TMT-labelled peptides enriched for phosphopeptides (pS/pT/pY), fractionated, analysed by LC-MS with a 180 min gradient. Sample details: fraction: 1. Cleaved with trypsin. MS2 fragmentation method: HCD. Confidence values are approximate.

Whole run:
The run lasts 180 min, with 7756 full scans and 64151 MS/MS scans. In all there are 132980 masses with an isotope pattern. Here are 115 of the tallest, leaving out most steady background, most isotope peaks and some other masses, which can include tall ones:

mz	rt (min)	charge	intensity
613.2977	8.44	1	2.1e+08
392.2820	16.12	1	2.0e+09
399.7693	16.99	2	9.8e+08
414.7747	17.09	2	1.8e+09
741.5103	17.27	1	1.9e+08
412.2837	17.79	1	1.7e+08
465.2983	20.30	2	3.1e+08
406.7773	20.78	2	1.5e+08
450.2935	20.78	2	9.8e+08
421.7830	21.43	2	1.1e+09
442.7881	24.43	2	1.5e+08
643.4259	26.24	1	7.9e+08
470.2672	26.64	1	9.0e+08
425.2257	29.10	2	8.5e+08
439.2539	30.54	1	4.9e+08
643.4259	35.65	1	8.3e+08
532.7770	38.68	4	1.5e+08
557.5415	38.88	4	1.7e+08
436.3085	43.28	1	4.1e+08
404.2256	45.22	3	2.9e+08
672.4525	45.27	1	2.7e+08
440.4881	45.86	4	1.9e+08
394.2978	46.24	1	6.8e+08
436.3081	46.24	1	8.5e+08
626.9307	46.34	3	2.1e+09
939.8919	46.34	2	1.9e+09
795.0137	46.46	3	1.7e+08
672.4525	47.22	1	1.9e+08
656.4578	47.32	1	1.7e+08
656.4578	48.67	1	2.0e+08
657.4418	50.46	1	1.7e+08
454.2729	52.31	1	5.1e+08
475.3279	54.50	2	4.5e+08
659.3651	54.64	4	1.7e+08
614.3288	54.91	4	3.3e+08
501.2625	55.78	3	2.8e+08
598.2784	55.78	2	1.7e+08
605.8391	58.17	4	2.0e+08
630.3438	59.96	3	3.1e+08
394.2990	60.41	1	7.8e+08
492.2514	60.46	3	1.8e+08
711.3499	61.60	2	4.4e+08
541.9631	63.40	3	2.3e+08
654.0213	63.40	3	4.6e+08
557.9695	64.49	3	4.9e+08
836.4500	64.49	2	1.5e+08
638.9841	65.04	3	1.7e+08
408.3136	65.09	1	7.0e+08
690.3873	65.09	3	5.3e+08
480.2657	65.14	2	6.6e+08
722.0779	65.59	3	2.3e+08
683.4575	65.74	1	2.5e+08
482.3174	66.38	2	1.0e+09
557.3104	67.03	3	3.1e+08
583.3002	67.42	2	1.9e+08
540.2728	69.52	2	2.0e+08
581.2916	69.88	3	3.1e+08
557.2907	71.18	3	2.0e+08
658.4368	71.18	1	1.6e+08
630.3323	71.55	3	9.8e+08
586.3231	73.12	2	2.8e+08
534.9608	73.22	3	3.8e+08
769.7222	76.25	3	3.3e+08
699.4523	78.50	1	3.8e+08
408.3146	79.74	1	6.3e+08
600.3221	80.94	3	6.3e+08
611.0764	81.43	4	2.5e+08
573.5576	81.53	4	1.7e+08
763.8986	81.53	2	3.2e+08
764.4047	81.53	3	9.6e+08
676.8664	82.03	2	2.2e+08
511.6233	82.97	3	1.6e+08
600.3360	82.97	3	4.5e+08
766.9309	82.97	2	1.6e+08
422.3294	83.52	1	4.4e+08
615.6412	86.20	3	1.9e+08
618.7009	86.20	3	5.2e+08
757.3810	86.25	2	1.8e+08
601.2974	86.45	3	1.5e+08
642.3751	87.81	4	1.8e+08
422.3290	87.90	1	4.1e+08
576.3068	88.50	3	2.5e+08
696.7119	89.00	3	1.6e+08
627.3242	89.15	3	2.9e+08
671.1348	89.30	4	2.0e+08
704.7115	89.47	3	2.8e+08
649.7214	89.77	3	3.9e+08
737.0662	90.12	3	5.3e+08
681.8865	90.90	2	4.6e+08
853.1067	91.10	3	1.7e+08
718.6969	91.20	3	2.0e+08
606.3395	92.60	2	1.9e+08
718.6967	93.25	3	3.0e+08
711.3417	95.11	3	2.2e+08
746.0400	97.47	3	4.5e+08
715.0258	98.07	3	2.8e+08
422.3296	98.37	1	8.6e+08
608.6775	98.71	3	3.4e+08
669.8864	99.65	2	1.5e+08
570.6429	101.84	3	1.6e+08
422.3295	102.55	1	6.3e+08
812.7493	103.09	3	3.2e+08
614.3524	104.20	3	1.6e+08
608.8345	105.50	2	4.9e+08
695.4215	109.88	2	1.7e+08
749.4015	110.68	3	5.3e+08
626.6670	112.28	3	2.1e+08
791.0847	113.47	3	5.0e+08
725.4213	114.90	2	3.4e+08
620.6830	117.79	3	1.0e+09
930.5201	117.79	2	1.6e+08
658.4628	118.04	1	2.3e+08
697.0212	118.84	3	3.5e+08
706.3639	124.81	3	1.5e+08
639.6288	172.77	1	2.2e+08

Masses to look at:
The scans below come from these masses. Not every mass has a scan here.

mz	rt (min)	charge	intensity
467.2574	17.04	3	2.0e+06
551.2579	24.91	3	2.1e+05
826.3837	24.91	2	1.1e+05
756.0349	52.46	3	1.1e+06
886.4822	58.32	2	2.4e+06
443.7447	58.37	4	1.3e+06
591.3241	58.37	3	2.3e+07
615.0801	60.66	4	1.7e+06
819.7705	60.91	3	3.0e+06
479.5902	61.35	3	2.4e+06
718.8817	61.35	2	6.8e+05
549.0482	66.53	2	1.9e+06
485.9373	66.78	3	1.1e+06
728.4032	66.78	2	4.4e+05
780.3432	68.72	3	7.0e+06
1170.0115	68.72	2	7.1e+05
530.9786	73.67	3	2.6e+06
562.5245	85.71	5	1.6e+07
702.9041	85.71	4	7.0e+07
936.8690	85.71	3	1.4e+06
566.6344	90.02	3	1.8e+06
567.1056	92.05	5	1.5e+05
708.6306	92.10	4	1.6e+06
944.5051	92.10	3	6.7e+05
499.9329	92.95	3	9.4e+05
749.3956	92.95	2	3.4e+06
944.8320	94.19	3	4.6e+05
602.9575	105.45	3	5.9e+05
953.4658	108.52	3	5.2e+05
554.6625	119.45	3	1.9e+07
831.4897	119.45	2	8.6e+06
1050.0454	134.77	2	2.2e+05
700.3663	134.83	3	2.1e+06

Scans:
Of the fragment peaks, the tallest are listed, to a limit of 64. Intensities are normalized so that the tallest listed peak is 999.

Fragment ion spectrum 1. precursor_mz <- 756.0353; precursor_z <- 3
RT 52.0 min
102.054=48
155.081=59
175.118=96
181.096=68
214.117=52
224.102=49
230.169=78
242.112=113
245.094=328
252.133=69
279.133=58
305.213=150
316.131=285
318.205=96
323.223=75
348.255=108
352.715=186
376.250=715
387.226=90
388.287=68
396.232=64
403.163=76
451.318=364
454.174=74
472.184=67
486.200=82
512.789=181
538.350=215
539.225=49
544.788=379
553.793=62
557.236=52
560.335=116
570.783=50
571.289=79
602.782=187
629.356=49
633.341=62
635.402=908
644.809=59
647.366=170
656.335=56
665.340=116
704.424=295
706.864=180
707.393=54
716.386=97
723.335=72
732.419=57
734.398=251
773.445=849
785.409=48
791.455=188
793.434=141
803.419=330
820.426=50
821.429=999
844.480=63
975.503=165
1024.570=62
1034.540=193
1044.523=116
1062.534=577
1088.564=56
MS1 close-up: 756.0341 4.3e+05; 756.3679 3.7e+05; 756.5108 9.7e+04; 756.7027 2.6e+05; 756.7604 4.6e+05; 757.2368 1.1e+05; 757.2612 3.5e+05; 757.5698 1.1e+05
Possible sequences: {"(tmtpro)-APSSSSPGSPM(ox)ASS(ph)PSK(tmtpro)": 0.98}
Assignments: int. PG = 155.081; int. SPG-H2O = 224.102; int. SPG = 242.112; int. PM(ox) = 245.094; intact tag = 305.213; int. PM(ox)A = 316.131; y3²⁺ = 318.205; a1 = 348.255; y4-H3PO4²⁺ = 352.715; b1 = 376.250; y5-H3PO4²⁺ = 396.232; int. SPM(ox)A = 403.163; y1 = 451.318; int. PGSPM(ox) = 486.200; y2 = 538.350; y8-H3PO4²⁺ = 553.793; int. PGSPM(ox)A = 557.236; b3 = 560.335; y8-CH4SO²⁺ = 570.783; y8²⁺ = 602.782; b4-H2O = 629.356; y3 = 635.402; b4 = 647.366; y4-H3PO4 = 704.424; b5-H2O = 716.386; y11²⁺ = 723.335; b5 = 734.398; y5-H3PO4 = 791.455; a6 = 793.434; b6-H2O = 803.419; b6 = 821.429; b8 = 975.503; a9 = 1034.540; b9-H2O = 1044.523; b9 = 1062.534

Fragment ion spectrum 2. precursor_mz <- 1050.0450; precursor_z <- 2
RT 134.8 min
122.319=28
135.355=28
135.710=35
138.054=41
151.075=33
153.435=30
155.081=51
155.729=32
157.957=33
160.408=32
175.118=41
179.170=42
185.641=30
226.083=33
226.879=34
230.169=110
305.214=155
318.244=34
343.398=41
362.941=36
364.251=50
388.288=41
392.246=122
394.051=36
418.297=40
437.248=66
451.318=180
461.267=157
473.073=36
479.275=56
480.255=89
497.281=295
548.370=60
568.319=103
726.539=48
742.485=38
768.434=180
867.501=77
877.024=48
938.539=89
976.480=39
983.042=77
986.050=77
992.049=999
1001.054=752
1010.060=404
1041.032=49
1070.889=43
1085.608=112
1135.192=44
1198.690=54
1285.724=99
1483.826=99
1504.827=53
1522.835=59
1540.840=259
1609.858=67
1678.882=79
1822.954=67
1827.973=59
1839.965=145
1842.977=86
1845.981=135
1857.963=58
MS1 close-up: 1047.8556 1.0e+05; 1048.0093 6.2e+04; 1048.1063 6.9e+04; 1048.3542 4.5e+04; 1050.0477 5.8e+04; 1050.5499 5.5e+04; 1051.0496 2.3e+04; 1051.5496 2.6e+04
Possible sequences: {"(tmtpro)-SS(ph)GPTSLFAVTVAPPGAR": 0.80, "(tmtpro)-SSGPT(ph)SLFAVTVAPPGAR": 0.15}
Assignments for the first candidate: int. GP = 155.081; y1 = 175.118; intact tag = 305.214; a1 = 364.251; b1 = 392.246; b2-H3PO4 = 461.267; y5-NH3 = 480.255; y5 = 497.281; y6 = 568.319; y8 = 768.434; y9 = 867.501; y10 = 938.539; p-H3PO4²⁺ = 1001.054; p-H2O²⁺ = 1041.032; y11 = 1085.608; y12 = 1198.690; y13 = 1285.724; y15 = 1483.826; b13-H3PO4 = 1504.827; y16-H2O = 1522.835; y16 = 1540.840; y17-H3PO4 = 1609.858

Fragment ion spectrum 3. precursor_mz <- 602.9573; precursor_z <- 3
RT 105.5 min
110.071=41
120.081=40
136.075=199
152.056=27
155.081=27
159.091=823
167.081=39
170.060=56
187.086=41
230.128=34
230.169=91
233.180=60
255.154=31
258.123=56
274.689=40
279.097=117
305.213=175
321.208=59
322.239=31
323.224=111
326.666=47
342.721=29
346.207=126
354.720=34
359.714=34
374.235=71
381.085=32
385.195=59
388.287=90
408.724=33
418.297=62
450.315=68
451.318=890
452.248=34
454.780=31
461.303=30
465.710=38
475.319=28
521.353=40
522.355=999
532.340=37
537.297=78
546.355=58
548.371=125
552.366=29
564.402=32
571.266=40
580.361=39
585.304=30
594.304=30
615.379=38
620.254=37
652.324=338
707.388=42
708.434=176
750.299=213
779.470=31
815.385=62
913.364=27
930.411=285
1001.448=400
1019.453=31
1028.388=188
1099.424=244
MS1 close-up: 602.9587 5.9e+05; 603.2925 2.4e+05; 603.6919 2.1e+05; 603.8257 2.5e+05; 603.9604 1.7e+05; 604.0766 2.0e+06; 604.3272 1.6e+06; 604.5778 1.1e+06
Possible sequences: {"(tmtpro)-S(ph)YDYDAWAK(tmtpro)": 0.99}
Assignments: Y immonium = 136.075; W immonium = 159.091; int. AW-CO = 230.128; int. AW = 258.123; int. YD = 279.097; intact tag = 305.213; y3-NH3²⁺ = 346.207; y3²⁺ = 354.720; y1 = 451.318; y2 = 522.355; b2-H3PO4 = 537.297; b3-H3PO4 = 652.324; y3 = 708.434; b3 = 750.299; y4 = 779.470; b4-H3PO4 = 815.385; b4 = 913.364; b5-H3PO4 = 930.411; b6-H3PO4 = 1001.448; b5 = 1028.388; b6 = 1099.424

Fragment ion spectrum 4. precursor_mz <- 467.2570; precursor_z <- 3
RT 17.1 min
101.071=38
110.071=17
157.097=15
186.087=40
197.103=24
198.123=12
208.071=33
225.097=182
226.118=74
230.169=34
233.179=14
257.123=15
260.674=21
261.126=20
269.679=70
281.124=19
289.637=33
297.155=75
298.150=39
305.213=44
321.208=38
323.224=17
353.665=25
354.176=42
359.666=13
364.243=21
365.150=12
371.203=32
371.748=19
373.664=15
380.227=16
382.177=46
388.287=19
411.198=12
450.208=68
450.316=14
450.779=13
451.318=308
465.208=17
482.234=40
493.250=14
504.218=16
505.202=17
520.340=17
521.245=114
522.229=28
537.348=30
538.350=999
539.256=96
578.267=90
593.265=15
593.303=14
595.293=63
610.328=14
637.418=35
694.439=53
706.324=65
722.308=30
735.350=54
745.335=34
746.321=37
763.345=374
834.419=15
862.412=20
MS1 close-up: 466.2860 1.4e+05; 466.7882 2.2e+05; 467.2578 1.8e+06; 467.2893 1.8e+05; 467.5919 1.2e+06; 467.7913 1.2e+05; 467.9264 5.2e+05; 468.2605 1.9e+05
Possible sequences: {"(tmtpro)-ASY(ph)GVSK(tmtpro)": 0.85}
Assignments: int. GV = 157.097; y2-H2O²⁺ = 260.674; y2²⁺ = 269.679; intact tag = 305.213; y1 = 451.318; y2-H2O = 520.340; y2 = 538.350; y3 = 637.418; y4 = 694.439

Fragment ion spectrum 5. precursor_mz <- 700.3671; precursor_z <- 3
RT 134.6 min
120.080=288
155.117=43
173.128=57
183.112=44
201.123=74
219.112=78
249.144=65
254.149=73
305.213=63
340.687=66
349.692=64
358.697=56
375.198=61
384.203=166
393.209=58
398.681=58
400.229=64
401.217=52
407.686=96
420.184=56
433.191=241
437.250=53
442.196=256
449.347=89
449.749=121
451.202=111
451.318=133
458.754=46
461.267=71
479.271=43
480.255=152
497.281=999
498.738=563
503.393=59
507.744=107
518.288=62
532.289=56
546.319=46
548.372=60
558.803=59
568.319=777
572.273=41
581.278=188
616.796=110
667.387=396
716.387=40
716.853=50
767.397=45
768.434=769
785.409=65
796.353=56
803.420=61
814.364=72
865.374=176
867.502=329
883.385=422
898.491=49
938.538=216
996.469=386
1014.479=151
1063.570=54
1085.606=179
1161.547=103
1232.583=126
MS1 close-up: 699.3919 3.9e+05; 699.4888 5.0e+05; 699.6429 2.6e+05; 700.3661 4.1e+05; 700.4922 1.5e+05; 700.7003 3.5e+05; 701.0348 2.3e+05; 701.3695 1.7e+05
Possible sequences: {"(tmtpro)-S(ph)SGPTSLFAVTVAPPGAR": 0.55, "(tmtpro)-SS(ph)GPTSLFAVTVAPPGAR": 0.45}
Assignments for the first candidate: F immonium = 120.080; int. SL-CO = 173.128; int. SL-H2O = 183.112; int. SL = 201.123; int. FA = 219.112; y5²⁺ = 249.144; intact tag = 305.213; y4 = 400.229; b2-H3PO4 = 461.267; y5-NH3 = 480.255; y5 = 497.281; b3-H3PO4 = 518.288; y6 = 568.319; y7 = 667.387; b5-H3PO4 = 716.387; y8 = 768.434; b5-H2O = 796.353; b6-H3PO4 = 803.420; b5 = 814.364; y9 = 867.502; b6-H2O = 883.385; y10 = 938.538; b7-H2O = 996.469; b7 = 1014.479; b8-H3PO4 = 1063.570; y11 = 1085.606; b8 = 1161.547; b9 = 1232.583

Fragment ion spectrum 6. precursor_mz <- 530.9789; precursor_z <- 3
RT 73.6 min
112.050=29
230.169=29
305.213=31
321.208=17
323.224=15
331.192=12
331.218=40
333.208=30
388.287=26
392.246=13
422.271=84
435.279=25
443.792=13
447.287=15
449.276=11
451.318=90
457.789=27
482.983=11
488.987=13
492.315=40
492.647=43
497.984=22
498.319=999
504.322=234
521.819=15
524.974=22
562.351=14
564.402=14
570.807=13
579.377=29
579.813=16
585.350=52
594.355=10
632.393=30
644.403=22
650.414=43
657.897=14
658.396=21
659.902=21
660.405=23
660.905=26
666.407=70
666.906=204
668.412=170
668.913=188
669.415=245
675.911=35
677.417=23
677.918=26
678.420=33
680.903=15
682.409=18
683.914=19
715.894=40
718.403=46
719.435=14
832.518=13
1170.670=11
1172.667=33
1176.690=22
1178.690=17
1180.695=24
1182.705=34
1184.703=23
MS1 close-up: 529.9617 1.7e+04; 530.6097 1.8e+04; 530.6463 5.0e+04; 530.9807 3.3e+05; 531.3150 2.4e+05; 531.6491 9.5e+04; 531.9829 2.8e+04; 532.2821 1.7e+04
Possible sequences: {"(tmtpro)-SIRLS(ph)AQK(tmtpro)": 0.90}
Assignments: intact tag = 305.213; b3²⁺ = 331.218; b1 = 392.246; b5-H3PO4²⁺ = 422.271; y1 = 451.318; b6-H3PO4²⁺ = 457.789; p-H3PO4³⁺ = 498.319; b7-H3PO4²⁺ = 521.819; p-H2O³⁺ = 524.974; y2-NH3 = 562.351; b7²⁺ = 570.807; y2 = 579.377; b3-NH3 = 644.403; y3 = 650.414; y4-H3PO4 = 719.435; y5-H3PO4 = 832.518

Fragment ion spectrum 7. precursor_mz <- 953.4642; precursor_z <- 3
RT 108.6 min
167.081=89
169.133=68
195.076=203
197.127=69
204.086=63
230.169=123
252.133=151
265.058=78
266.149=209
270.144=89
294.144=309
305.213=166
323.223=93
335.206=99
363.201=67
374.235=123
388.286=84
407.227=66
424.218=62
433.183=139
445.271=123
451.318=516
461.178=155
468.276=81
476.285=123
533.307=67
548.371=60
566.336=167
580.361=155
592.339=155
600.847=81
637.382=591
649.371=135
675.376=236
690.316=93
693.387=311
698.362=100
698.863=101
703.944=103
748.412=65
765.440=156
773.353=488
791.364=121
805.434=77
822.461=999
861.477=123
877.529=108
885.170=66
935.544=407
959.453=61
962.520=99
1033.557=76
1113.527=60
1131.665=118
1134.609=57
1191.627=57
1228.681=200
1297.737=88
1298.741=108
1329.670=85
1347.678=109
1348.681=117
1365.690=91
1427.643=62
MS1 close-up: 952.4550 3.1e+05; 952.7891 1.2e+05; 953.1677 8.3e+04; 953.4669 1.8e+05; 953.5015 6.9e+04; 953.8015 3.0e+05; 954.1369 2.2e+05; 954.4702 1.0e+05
Possible sequences: {"(tmtpro)-S(ph)AFTPATATGSSPS(ph)PVLGQGEK(tmtpro)": 0.98}
Assignments: int. PV-CO = 169.133; int. PV = 197.127; int. TPA-H2O = 252.133; int. PS(ph) = 265.058; int. TPA = 270.144; intact tag = 305.213; b2-H3PO4 = 445.271; y1 = 451.318; int. PS(ph)PV = 461.178; y6²⁺ = 468.276; y8²⁺ = 566.336; y2 = 580.361; b3-H3PO4 = 592.339; y9-H3PO4²⁺ = 600.847; y3 = 637.382; y10-H3PO4²⁺ = 649.371; b3 = 690.316; b4-H3PO4 = 693.387; y10²⁺ = 698.362; y10²⁺ isotope = 698.863; y4-NH3 = 748.412; y4 = 765.440; b4-H2O = 773.353; b4 = 791.364; y5-NH3 = 805.434; y5 = 822.461; b6-H3PO4 = 861.477; y6 = 935.544; b6 = 959.453; b7-H3PO4 = 962.520; b8-H3PO4 = 1033.557; b8-H2O = 1113.527; y8 = 1131.665; b9-H3PO4 = 1134.609; b10-H3PO4 = 1191.627; y10-H3PO4 = 1297.737; y10-H3PO4 isotope = 1298.741; b12-H3PO4 = 1365.690

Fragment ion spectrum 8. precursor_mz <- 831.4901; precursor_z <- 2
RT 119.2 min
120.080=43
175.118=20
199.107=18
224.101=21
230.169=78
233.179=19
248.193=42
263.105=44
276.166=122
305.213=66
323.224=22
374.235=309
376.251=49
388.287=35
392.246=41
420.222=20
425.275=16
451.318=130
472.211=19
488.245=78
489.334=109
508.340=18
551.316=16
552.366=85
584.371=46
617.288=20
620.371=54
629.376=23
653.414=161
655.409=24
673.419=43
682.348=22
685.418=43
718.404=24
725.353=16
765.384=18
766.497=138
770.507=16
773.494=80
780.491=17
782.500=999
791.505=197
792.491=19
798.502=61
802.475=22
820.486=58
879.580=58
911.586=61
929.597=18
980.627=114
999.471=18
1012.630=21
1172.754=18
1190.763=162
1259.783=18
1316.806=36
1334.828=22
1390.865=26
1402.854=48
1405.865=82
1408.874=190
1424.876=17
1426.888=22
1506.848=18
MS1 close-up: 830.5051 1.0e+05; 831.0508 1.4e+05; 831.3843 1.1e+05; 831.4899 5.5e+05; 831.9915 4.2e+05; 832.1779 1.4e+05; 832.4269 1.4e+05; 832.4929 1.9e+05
Possible sequences: {"(tmtpro)-S(ph)PITIITTK(tmtpro)": 0.99}
Assignments: intact tag = 305.213; int. PITI = 425.275; y1 = 451.318; b1 = 472.211; y2 = 552.366; b3-H3PO4 = 584.371; y3 = 653.414; b3 = 682.348; b4-H3PO4 = 685.418; b4-H2O = 765.384; y4 = 766.497; p-H3PO4²⁺ = 782.500; b5-H3PO4 = 798.502; y5 = 879.580; b6-H3PO4 = 911.586; y6 = 980.627; b7-H3PO4 = 1012.630; y8-H2O = 1172.754; y8 = 1190.763

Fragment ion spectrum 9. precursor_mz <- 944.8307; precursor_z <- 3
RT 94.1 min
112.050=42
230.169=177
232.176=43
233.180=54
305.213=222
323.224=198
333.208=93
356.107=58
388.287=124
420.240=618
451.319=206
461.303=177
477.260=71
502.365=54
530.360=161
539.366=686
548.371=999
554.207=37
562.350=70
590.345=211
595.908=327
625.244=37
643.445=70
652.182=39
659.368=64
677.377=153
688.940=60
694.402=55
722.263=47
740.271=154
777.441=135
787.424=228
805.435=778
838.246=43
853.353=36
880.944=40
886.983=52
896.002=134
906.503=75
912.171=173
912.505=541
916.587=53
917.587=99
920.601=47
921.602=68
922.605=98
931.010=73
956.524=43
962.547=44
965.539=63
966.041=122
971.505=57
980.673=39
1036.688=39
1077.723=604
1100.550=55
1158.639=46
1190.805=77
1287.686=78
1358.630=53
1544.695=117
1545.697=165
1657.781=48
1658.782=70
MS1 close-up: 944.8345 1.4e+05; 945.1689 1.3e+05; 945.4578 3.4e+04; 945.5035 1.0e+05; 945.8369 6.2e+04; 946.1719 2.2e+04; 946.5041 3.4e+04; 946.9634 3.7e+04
Possible sequences: {"(tmtpro)-N(deam)GLS(ph)QPSEEEADIPK(tmtpro)PK(tmtpro)": 0.65}
Assignments: intact tag = 305.213; b1 = 420.240; y1 = 451.319; b2 = 477.260; y2-H2O = 530.360; y4²⁺ = 539.366; y2 = 548.371; a3 = 562.350; b3 = 590.345; y5²⁺ = 595.908; int. IPK(tmtpro) = 643.445; b4-H3PO4 = 659.368; y7²⁺ = 688.940; b5-H3PO4 = 787.424; p-H3PO4³⁺ = 912.171; p-H3PO4³⁺ isotope = 912.505; y12-H2O²⁺ = 965.539; y12-H2O²⁺ isotope = 966.041; b7-H3PO4 = 971.505; y3 = 980.673; y4 = 1077.723; b8-H3PO4 = 1100.550; y5 = 1190.805; b10-H3PO4 = 1358.630; b12-H3PO4 = 1544.695; b12-H3PO4 isotope = 1545.697; b13-H3PO4 = 1657.781; b13-H3PO4 isotope = 1658.782

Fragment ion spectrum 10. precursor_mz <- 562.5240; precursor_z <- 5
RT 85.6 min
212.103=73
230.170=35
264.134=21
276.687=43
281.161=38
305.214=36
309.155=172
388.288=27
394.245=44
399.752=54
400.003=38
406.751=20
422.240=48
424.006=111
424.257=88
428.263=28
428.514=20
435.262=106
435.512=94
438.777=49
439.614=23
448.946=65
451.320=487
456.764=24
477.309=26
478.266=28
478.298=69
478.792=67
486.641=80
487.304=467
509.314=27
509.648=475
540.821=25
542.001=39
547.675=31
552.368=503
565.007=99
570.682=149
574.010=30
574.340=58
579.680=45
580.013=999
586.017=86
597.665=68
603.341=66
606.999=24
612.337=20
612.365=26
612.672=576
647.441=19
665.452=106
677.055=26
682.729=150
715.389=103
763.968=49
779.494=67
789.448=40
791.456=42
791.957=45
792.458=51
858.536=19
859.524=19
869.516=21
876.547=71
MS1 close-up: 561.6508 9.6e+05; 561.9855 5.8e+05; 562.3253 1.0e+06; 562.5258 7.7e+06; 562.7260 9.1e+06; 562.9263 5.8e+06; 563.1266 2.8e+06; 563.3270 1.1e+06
Possible sequences: {"(tmtpro)-GRPPAEK(tmtpro)LS(ph)PNPPNLTK(tmtpro)": 0.95}
Assignments: int. PN = 212.103; y2²⁺ = 276.687; intact tag = 305.214; int. PNP = 309.155; int. PPNL = 422.240; y5²⁺ = 438.777; b7³⁺ = 448.946; y1 = 451.320; b6²⁺ = 456.764; y6-H2O²⁺ = 478.298; y6-NH3²⁺ = 478.792; b8³⁺ = 486.641; y6²⁺ = 487.304; y2 = 552.368; b11³⁺ = 612.672; y3-H2O = 647.441; y3 = 665.452; b14³⁺ = 715.389; b9-H3PO4²⁺ = 763.968; y4 = 779.494; y5-H2O = 858.536; y5-NH3 = 859.524; b11-H3PO4²⁺ = 869.516; y5 = 876.547

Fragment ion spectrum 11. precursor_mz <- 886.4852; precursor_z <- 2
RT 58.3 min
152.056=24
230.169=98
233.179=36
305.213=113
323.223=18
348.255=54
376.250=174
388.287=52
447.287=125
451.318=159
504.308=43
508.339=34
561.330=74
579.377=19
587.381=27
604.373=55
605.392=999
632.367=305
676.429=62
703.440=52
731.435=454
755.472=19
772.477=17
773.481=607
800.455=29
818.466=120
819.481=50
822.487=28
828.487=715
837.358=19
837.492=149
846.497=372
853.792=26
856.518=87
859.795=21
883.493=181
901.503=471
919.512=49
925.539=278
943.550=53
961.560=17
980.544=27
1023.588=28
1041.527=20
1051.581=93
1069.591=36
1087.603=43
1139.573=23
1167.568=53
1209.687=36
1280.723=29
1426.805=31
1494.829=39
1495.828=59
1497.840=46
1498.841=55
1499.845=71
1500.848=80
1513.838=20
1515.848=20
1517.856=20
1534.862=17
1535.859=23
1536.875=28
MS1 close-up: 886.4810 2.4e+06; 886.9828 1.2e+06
Possible sequences: {"(tmtpro)-AAGGAVST(ph)PAPGK(tmtpro)": 0.99}
Assignments: intact tag = 305.213; a1 = 348.255; b1 = 376.250; b2 = 447.287; y1 = 451.318; b3 = 504.308; y2 = 508.339; b4 = 561.330; y3-H2O = 587.381; a5 = 604.373; y3 = 605.392; b5 = 632.367; y4 = 676.429; a6 = 703.440; b6 = 731.435; y5 = 773.481; b7-H2O = 800.455; b7 = 818.466; p-H3PO4²⁺ = 837.492; y6-H3PO4 = 856.518; b8-H3PO4 = 901.503; y7-H3PO4 = 943.550; y7 = 1041.527; b10-H3PO4 = 1069.591; a10 = 1139.573; b10 = 1167.568

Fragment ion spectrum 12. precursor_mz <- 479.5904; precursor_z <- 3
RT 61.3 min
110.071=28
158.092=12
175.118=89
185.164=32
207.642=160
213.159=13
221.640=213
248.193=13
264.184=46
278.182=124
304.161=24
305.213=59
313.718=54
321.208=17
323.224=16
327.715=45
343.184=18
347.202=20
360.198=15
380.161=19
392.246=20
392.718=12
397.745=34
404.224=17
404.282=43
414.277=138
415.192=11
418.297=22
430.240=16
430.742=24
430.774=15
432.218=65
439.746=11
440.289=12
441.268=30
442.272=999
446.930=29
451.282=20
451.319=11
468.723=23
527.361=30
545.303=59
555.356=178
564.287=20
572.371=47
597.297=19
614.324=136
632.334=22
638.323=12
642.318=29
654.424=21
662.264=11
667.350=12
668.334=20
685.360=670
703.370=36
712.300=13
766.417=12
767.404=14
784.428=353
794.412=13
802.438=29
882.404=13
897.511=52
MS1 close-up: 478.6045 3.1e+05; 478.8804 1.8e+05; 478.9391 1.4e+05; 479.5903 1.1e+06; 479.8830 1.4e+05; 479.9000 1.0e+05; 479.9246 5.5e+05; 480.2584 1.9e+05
Possible sequences: {"(tmtpro)-HIVAS(ph)LQER": 0.99}
Assignments: H immonium = 110.071; y1-NH3 = 158.092; y1 = 175.118; int. IV-CO = 185.164; int. IV = 213.159; b1²⁺ = 221.640; b2²⁺ = 278.182; y2 = 304.161; intact tag = 305.213; b3²⁺ = 327.715; y6-H3PO4²⁺ = 343.184; y7-H3PO4²⁺ = 392.718; b5-H3PO4²⁺ = 397.745; a1 = 414.277; y3-NH3 = 415.192; y3 = 432.218; b1 = 442.272; p-H3PO4³⁺ = 446.930; a2 = 527.361; y4 = 545.303; b2 = 555.356; y5-H3PO4 = 614.324; b3 = 654.424; y6-H3PO4 = 685.360; y5 = 712.300; y7-H3PO4 = 784.428; y7 = 882.404; y8-H3PO4 = 897.511

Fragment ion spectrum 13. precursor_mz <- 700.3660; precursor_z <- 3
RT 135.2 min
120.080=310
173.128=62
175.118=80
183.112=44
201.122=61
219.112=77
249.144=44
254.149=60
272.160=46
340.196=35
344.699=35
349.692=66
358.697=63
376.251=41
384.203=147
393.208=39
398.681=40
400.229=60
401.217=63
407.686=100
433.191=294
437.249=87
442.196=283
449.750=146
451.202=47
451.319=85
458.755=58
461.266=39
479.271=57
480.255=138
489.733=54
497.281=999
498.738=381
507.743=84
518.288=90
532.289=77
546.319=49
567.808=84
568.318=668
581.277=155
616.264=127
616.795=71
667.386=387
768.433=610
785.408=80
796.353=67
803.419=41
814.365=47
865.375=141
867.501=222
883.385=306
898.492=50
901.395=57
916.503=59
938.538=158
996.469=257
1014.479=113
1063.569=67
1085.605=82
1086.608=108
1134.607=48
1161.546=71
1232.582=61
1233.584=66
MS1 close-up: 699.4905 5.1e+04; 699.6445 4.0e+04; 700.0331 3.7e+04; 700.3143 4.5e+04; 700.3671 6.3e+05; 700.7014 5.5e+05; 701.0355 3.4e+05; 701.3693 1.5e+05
Possible sequences: {"(tmtpro)-S(ph)SGPTSLFAVTVAPPGAR": 0.60, "(tmtpro)-SS(ph)GPTSLFAVTVAPPGAR": 0.40}
Assignments for the first candidate: F immonium = 120.080; int. SL-CO = 173.128; y1 = 175.118; int. SL-H2O = 183.112; int. SL = 201.122; int. FA = 219.112; y5²⁺ = 249.144; int. AVT-H2O = 254.149; int. AVT = 272.160; y4 = 400.229; b2-H3PO4 = 461.266; y5-NH3 = 480.255; y5 = 497.281; b3-H3PO4 = 518.288; y6 = 568.318; b3 = 616.264; y7 = 667.386; y8 = 768.433; b5-H2O = 796.353; b6-H3PO4 = 803.419; b5 = 814.365; y9 = 867.501; b6-H2O = 883.385; b6 = 901.395; b7-H3PO4 = 916.503; y10 = 938.538; b7-H2O = 996.469; b7 = 1014.479; b8-H3PO4 = 1063.569; y11 = 1085.605; y11 isotope = 1086.608; b9-H3PO4 = 1134.607; b8 = 1161.546; b9 = 1232.582; b9 isotope = 1233.584

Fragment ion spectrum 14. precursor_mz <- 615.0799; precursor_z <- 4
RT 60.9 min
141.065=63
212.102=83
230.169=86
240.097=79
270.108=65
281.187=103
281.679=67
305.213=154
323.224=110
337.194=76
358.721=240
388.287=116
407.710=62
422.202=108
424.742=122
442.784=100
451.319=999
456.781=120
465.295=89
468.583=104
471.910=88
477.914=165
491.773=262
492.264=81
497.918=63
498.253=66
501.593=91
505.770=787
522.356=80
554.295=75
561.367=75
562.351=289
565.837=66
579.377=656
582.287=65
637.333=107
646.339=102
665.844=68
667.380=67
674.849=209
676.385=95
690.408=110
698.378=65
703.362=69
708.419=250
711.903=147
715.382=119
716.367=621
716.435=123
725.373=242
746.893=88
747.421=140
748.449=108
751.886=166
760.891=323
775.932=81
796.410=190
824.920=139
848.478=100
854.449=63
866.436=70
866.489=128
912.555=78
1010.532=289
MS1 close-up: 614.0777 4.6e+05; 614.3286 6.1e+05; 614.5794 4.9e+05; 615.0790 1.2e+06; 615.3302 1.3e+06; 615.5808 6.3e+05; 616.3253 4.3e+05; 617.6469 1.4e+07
Possible sequences: {"(tmtpro)-SRVS(ph)PVPPSGTAAGTEQK(tmtpro)": 0.90, "(tmtpro)-S(ph)RVSPVPPSGTAAGTEQK(tmtpro)": 0.10}
Assignments for the first candidate: y2-NH3²⁺ = 281.679; intact tag = 305.213; b4-H3PO4²⁺ = 358.721; b4²⁺ = 407.710; y5-H2O²⁺ = 424.742; y1 = 451.319; b6-H3PO4²⁺ = 456.781; b6²⁺ = 505.770; b7²⁺ = 554.295; y2-H2O = 561.367; y2-NH3 = 562.351; y2 = 579.377; b9-H2O²⁺ = 637.333; b9²⁺ = 646.339; b10-H2O²⁺ = 665.844; b10²⁺ = 674.849; b11-H3PO4²⁺ = 676.385; y3-H2O = 690.408; y3 = 708.419; b12-H3PO4²⁺ = 711.903; y12-H2O²⁺ = 715.382; b11-H2O²⁺ = 716.367; b4-H3PO4 = 716.435; b11²⁺ = 725.373; b13-H3PO4²⁺ = 747.421; b12-H2O²⁺ = 751.886; b12²⁺ = 760.891; b14-H3PO4²⁺ = 775.932; b13²⁺ = 796.410; b14²⁺ = 824.920; y5-H2O = 848.478; b15-H2O²⁺ = 866.436; y5 = 866.489; b6-H3PO4 = 912.555; b6 = 1010.532

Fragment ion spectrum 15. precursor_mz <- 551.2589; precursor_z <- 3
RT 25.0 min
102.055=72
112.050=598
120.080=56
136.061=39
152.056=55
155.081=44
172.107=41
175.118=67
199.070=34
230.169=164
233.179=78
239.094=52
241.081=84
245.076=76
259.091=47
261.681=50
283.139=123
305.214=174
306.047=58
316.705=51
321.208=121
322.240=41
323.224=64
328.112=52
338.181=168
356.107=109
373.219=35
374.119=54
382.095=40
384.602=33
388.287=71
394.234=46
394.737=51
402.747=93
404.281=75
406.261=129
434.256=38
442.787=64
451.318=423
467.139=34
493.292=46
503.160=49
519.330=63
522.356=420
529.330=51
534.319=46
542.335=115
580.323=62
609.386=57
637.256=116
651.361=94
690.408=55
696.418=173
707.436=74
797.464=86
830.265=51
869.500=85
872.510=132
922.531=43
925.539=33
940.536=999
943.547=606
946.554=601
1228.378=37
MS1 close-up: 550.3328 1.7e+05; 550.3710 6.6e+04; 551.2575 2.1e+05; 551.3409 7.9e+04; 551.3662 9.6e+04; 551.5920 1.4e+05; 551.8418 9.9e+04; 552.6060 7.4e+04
Possible sequences: {"EEDEEESPGQAK(tmtpro)": 0.99}
Assignments: a1 = 102.055; b2-H2O = 241.081; b2 = 259.091; y2²⁺ = 261.681; int. PGQ = 283.139; intact tag = 305.214; b3-H2O = 356.107; b3 = 374.119; y5-NH3²⁺ = 394.234; y5²⁺ = 402.747; y1 = 451.318; b4 = 503.160; y2 = 522.356; y4-NH3 = 690.408; y4 = 707.436; b7-H2O = 830.265

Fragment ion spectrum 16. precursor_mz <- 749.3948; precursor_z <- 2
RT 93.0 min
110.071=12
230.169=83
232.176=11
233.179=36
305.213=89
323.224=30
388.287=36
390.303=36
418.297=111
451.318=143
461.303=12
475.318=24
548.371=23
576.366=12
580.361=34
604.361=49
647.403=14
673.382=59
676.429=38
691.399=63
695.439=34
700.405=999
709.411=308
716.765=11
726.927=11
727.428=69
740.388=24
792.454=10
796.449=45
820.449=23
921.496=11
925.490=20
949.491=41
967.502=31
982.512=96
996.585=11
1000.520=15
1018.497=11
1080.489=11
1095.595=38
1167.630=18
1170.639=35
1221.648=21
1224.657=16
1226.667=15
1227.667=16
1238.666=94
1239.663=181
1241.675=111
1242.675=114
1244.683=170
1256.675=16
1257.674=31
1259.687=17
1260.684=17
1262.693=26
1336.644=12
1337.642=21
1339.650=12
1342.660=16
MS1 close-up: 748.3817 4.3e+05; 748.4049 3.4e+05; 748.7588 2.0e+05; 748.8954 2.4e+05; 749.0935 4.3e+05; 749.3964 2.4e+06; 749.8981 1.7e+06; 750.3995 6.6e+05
Possible sequences: {"(tmtpro)-LGES(ph)FEK(tmtpro)": 0.99}
Assignments: intact tag = 305.213; a1 = 390.303; b1 = 418.297; y1 = 451.318; b2 = 475.318; a3 = 576.366; y2 = 580.361; b3 = 604.361; b4-H3PO4 = 673.382; p-H3PO4²⁺ = 700.405; y3 = 727.428; p-H2O²⁺ = 740.388; y4-H3PO4 = 796.449; b5-H3PO4 = 820.449; y5-H3PO4 = 925.490; b6-H3PO4 = 949.491; y6-H3PO4 = 982.512; y6 = 1080.489

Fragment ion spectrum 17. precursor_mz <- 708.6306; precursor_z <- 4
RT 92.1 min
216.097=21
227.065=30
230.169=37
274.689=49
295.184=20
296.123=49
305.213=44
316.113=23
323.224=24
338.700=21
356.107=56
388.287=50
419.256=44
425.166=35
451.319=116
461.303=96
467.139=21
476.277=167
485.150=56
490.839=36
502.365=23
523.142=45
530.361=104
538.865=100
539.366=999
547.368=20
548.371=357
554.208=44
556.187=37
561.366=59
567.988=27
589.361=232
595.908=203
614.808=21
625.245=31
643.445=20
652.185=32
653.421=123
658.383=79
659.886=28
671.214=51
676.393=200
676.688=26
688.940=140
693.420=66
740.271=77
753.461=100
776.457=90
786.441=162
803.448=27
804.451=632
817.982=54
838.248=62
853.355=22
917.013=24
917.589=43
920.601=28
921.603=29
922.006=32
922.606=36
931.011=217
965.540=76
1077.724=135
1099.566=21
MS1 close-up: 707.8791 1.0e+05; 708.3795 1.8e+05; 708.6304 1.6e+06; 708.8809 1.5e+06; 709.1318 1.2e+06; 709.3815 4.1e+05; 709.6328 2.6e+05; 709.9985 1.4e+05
Possible sequences: {"(tmtpro)-NGLSQPS(ph)EEEADIPK(tmtpro)PK(tmtpro)": 0.99}
Assignments: int. SQ = 216.097; y2²⁺ = 274.689; intact tag = 305.213; int. EAD = 316.113; b1 = 419.256; y1 = 451.319; b2 = 476.277; y3²⁺ = 490.839; int. PS(ph)EE = 523.142; y2-H2O = 530.361; y4²⁺ = 539.366; y2 = 548.371; a3 = 561.366; b3 = 589.361; y5²⁺ = 595.908; int. IPK(tmtpro) = 643.445; int. PS(ph)EEE = 652.185; y6²⁺ = 653.421; b4-H2O = 658.383; b4 = 676.393; y12³⁺ = 676.688; y7²⁺ = 688.940; y8²⁺ = 753.461; a5 = 776.457; b5-H2O = 786.441; b5 = 804.451; y9²⁺ = 817.982; y11-H3PO4²⁺ = 917.013; y12-H3PO4²⁺ = 965.540; y4 = 1077.724; b8-H3PO4 = 1099.566

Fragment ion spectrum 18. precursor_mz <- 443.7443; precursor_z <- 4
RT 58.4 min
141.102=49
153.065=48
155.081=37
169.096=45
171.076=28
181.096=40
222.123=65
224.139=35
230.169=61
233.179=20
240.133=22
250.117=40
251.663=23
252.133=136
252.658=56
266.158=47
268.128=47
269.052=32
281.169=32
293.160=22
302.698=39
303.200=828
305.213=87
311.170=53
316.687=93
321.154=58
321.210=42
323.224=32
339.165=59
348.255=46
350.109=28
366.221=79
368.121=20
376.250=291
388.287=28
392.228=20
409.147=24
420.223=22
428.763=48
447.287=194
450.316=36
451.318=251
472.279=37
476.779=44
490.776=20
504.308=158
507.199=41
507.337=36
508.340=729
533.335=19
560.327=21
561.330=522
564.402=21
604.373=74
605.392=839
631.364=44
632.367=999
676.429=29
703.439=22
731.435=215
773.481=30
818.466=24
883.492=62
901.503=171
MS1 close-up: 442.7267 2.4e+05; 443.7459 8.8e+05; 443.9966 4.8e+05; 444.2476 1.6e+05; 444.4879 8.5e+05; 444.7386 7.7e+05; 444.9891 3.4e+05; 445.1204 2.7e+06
The same neutral mass as scan 11, at another charge and at about the same time. Recurring here: that scan's b5, b6, b7, y1, y2, y3, y4 and y5.
Possible sequences: {"(tmtpro)-AAGGAVST(ph)PAPGK(tmtpro)": 0.98}
Assignments: int. PA-CO = 141.102; int. PG = 155.081; int. PA = 169.096; int. ST(ph) = 269.052; y3²⁺ = 303.200; intact tag = 305.213; a1 = 348.255; int. T(ph)PA = 350.109; int. VST(ph) = 368.121; b1 = 376.250; y6-H3PO4²⁺ = 428.763; b2 = 447.287; y1 = 451.318; y7-H3PO4²⁺ = 472.279; b3 = 504.308; y2 = 508.340; a4 = 533.335; b4 = 561.330; a5 = 604.373; y3 = 605.392; b5 = 632.367; y4 = 676.429; a6 = 703.439; b6 = 731.435; y5 = 773.481; b7 = 818.466; b8-H3PO4 = 901.503

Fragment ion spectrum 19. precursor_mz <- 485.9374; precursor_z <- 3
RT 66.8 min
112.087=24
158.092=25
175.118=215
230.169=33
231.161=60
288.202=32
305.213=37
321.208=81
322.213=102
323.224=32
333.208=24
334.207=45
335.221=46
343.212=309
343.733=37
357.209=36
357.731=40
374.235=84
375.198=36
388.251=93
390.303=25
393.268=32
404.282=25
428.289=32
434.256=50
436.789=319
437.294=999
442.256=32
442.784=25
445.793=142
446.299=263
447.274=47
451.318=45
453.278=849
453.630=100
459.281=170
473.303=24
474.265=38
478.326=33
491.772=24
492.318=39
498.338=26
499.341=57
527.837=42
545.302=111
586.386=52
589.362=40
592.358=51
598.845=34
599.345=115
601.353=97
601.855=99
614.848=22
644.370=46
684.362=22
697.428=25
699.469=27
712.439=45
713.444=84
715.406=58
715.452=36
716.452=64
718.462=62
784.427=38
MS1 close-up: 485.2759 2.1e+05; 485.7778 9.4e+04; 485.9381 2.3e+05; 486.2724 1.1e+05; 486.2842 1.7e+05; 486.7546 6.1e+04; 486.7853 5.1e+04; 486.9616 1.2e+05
Possible sequences: {"(tmtpro)-RIS(ph)AVAVAER": 0.99}
Assignments: R-NH3 immonium = 112.087; y1-NH3 = 158.092; y1 = 175.118; b1²⁺ = 231.161; intact tag = 305.213; b3-H3PO4²⁺ = 322.213; b4-H3PO4²⁺ = 357.731; y3 = 375.198; b6-H3PO4²⁺ = 442.784; p-H3PO4³⁺ = 453.278; y4 = 474.265; b6²⁺ = 491.772; b7-H3PO4²⁺ = 492.318; b8-H3PO4²⁺ = 527.837; y5 = 545.302; b9-H3PO4²⁺ = 592.358; y6 = 644.370; y7 = 715.406; y8-H3PO4 = 784.427

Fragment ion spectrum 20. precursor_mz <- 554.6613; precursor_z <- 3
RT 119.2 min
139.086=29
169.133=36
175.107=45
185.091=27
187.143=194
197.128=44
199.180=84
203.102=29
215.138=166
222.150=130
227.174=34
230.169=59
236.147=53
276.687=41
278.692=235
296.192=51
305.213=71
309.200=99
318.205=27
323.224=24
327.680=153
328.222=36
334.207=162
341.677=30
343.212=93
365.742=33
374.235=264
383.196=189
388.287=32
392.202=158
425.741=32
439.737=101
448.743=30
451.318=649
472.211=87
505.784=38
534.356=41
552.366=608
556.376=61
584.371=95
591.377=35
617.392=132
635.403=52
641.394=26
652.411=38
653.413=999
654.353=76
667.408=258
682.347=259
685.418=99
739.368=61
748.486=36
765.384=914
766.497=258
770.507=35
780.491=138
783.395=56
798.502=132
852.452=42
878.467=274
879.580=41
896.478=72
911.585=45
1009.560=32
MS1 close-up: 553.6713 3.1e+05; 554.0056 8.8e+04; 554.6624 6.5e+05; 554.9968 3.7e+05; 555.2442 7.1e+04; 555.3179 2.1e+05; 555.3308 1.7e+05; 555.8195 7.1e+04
The same neutral mass as scan 8, at another charge and at about the same time. The peaks in common include scan 8's b1, b3, y1, y2, y3, y4 and y5.
Possible sequences: {"(tmtpro)-S(ph)PITIITTK(tmtpro)": 0.99}
Assignments: int. TT-CO = 175.107; int. TT-H2O = 185.091; int. IT-CO = 187.143; int. IT-H2O = 197.128; int. II-CO = 199.180; int. TT = 203.102; int. IT = 215.138; int. II = 227.174; y2²⁺ = 276.687; intact tag = 305.213; y3-H2O²⁺ = 318.205; int. ITI = 328.222; y1 = 451.318; b1 = 472.211; y2-H2O = 534.356; y2 = 552.366; b3-H3PO4 = 584.371; y3-H2O = 635.403; y3 = 653.413; a3 = 654.353; b3 = 682.347; b4-H3PO4 = 685.418; y4-H2O = 748.486; b4-H2O = 765.384; y4 = 766.497; b4 = 783.395; b5-H3PO4 = 798.502; b5-H2O = 878.467; y5 = 879.580; b5 = 896.478; b6-H3PO4 = 911.585; b6 = 1009.560

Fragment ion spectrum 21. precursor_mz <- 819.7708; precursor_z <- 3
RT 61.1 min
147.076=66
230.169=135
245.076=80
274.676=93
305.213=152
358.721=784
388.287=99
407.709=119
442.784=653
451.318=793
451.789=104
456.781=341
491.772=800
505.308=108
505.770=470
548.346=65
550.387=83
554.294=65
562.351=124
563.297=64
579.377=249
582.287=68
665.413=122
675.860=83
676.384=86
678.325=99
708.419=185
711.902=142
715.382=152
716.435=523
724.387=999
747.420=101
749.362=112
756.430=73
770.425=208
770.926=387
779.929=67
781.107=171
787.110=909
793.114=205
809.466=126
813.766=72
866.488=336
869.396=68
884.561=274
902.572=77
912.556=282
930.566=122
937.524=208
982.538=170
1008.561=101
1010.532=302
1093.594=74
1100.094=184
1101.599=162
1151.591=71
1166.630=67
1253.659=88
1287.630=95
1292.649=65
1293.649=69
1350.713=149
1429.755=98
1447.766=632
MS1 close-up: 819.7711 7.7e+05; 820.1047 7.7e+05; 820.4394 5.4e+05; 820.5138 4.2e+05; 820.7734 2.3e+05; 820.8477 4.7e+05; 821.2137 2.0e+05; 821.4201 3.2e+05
Same neutral mass as scan 14, at another charge and at about the same time. Recurring here: that scan's b4²⁺, b6, b6²⁺, b7²⁺, y1, y2, y3 and y5.
Possible sequences: {"(tmtpro)-SRVS(ph)PVPPSGTAAGTEQK(tmtpro)": 0.98}
Assignments: b2²⁺ = 274.676; intact tag = 305.213; b4-H3PO4²⁺ = 358.721; b4²⁺ = 407.709; y1 = 451.318; b6-H3PO4²⁺ = 456.781; b7-H3PO4²⁺ = 505.308; b6²⁺ = 505.770; b2 = 548.346; b7²⁺ = 554.294; y2-NH3 = 562.351; y2 = 579.377; y11²⁺ = 675.860; b11-H3PO4²⁺ = 676.384; y3 = 708.419; b12-H3PO4²⁺ = 711.902; y12-H2O²⁺ = 715.382; b4-H3PO4 = 716.435; y12²⁺ = 724.387; b13-H3PO4²⁺ = 747.420; p-H3PO4³⁺ = 787.110; y4 = 809.466; p-H2O³⁺ = 813.766; y5 = 866.488; b6-H3PO4 = 912.556; y6 = 937.524; a6 = 982.538; y7 = 1008.561; b6 = 1010.532; y9 = 1166.630; y10 = 1253.659; y11 = 1350.713; y12-H2O = 1429.755; y12 = 1447.766

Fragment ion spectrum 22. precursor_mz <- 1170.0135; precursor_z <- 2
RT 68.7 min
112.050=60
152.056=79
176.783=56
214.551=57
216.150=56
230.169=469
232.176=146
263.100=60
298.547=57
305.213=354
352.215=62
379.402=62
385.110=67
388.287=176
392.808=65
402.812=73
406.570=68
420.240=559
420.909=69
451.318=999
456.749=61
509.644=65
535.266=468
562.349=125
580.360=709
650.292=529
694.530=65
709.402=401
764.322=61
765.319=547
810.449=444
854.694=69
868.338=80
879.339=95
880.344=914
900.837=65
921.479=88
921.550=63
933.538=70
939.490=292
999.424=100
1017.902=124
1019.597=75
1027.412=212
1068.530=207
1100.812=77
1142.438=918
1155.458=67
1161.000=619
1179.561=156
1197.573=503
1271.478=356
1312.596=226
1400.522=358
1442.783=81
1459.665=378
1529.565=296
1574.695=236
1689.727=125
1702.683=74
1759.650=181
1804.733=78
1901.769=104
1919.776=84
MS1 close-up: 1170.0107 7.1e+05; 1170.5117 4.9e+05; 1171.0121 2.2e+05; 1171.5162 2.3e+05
Possible sequences: {"(tmtpro)-DDDDDFDEEETEEK(tmtpro)": 0.99}
Assignments: int. DF = 263.100; intact tag = 305.213; b1 = 420.240; y1 = 451.318; b2 = 535.266; y2-H2O = 562.349; y2 = 580.360; b3 = 650.292; y3 = 709.402; b4 = 765.319; y4 = 810.449; b5 = 880.344; y5-H2O = 921.479; y5 = 939.490; a6 = 999.424; b6 = 1027.412; y6 = 1068.530; b7 = 1142.438; p-H2O²⁺ = 1161.000; y7-H2O = 1179.561; y7 = 1197.573; b8 = 1271.478; y8 = 1312.596; b9 = 1400.522; y9 = 1459.665; b10 = 1529.565; y10 = 1574.695; y11 = 1689.727; b12 = 1759.650; y12 = 1804.733; y13-H2O = 1901.769; y13 = 1919.776

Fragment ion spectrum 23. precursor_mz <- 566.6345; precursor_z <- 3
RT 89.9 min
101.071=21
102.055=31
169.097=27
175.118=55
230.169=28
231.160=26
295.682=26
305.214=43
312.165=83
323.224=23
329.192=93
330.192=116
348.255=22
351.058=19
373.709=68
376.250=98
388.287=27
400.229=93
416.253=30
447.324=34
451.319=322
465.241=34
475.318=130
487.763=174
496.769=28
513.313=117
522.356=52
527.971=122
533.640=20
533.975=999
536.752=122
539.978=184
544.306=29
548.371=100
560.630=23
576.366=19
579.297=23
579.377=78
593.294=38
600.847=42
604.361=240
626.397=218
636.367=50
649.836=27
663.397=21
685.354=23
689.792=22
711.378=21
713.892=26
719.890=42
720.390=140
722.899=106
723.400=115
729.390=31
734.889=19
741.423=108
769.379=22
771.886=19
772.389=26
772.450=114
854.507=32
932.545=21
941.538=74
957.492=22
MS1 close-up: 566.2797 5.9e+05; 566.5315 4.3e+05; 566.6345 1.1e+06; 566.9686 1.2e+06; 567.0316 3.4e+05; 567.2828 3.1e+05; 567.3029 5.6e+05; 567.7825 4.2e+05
Possible sequences: {"(tmtpro)-RES(ph)SLDILAPGR": 0.98}
Assignments: E immonium = 102.055; int. AP = 169.097; y1 = 175.118; b1²⁺ = 231.160; b2²⁺ = 295.682; intact tag = 305.214; y3-NH3 = 312.165; y3 = 329.192; b3-H3PO4²⁺ = 330.192; b4-H3PO4²⁺ = 373.709; y4 = 400.229; b6-H3PO4²⁺ = 487.763; y5 = 513.313; p-H3PO4³⁺ = 533.975; b6²⁺ = 536.752; b7-H3PO4²⁺ = 544.306; p-H2O³⁺ = 560.630; b7²⁺ = 593.294; b8-H3PO4²⁺ = 600.847; y6 = 626.397; b9-H3PO4²⁺ = 636.367; b8²⁺ = 649.836; b9²⁺ = 685.354; y7 = 741.423; y8 = 854.507; y9 = 941.538

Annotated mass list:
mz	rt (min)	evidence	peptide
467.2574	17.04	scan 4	(tmtpro)-ASY(ph)GVSK(tmtpro)
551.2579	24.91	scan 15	EEDEEESPGQAK(tmtpro)
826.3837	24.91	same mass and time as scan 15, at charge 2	EEDEEESPGQAK(tmtpro)
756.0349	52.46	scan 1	(tmtpro)-APSSSSPGSPM(ox)ASS(ph)PSK(tmtpro)
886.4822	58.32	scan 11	(tmtpro)-AAGGAVST(ph)PAPGK(tmtpro)
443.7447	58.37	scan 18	(tmtpro)-AAGGAVST(ph)PAPGK(tmtpro)
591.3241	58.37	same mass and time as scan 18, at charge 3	(tmtpro)-AAGGAVST(ph)PAPGK(tmtpro)
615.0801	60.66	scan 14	(tmtpro)-SRVS(ph)PVPPSGTAAGTEQK(tmtpro) (site uncertain)
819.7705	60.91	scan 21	(tmtpro)-SRVS(ph)PVPPSGTAAGTEQK(tmtpro)
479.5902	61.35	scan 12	(tmtpro)-HIVAS(ph)LQER
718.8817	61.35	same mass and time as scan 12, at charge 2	(tmtpro)-HIVAS(ph)LQER
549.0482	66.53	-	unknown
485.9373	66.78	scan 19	(tmtpro)-RIS(ph)AVAVAER
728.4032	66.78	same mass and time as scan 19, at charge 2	(tmtpro)-RIS(ph)AVAVAER
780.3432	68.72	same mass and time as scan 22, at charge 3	(tmtpro)-DDDDDFDEEETEEK(tmtpro)
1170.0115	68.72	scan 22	(tmtpro)-DDDDDFDEEETEEK(tmtpro)
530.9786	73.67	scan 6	(tmtpro)-SIRLS(ph)AQK(tmtpro)
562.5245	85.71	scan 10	(tmtpro)-GRPPAEK(tmtpro)LS(ph)PNPPNLTK(tmtpro)
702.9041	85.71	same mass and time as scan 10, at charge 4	(tmtpro)-GRPPAEK(tmtpro)LS(ph)PNPPNLTK(tmtpro)
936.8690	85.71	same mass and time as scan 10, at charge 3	(tmtpro)-GRPPAEK(tmtpro)LS(ph)PNPPNLTK(tmtpro)
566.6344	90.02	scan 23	(tmtpro)-RES(ph)SLDILAPGR
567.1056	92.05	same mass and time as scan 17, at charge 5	(tmtpro)-NGLSQPS(ph)EEEADIPK(tmtpro)PK(tmtpro)
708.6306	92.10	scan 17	(tmtpro)-NGLSQPS(ph)EEEADIPK(tmtpro)PK(tmtpro)
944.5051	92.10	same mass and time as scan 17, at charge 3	(tmtpro)-NGLSQPS(ph)EEEADIPK(tmtpro)PK(tmtpro)
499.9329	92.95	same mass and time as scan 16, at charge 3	(tmtpro)-LGES(ph)FEK(tmtpro)
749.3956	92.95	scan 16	(tmtpro)-LGES(ph)FEK(tmtpro)
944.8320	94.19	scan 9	(tmtpro)-N(deam)GLS(ph)QPSEEEADIPK(tmtpro)PK(tmtpro) (uncertain)
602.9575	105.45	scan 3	(tmtpro)-S(ph)YDYDAWAK(tmtpro)
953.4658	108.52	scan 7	(tmtpro)-S(ph)AFTPATATGSSPS(ph)PVLGQGEK(tmtpro)
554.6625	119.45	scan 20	(tmtpro)-S(ph)PITIITTK(tmtpro)
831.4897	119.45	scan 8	(tmtpro)-S(ph)PITIITTK(tmtpro)
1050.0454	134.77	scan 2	(tmtpro)-SS(ph)GPTSLFAVTVAPPGAR (site uncertain)
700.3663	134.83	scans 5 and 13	(tmtpro)-S(ph)SGPTSLFAVTVAPPGAR (site uncertain)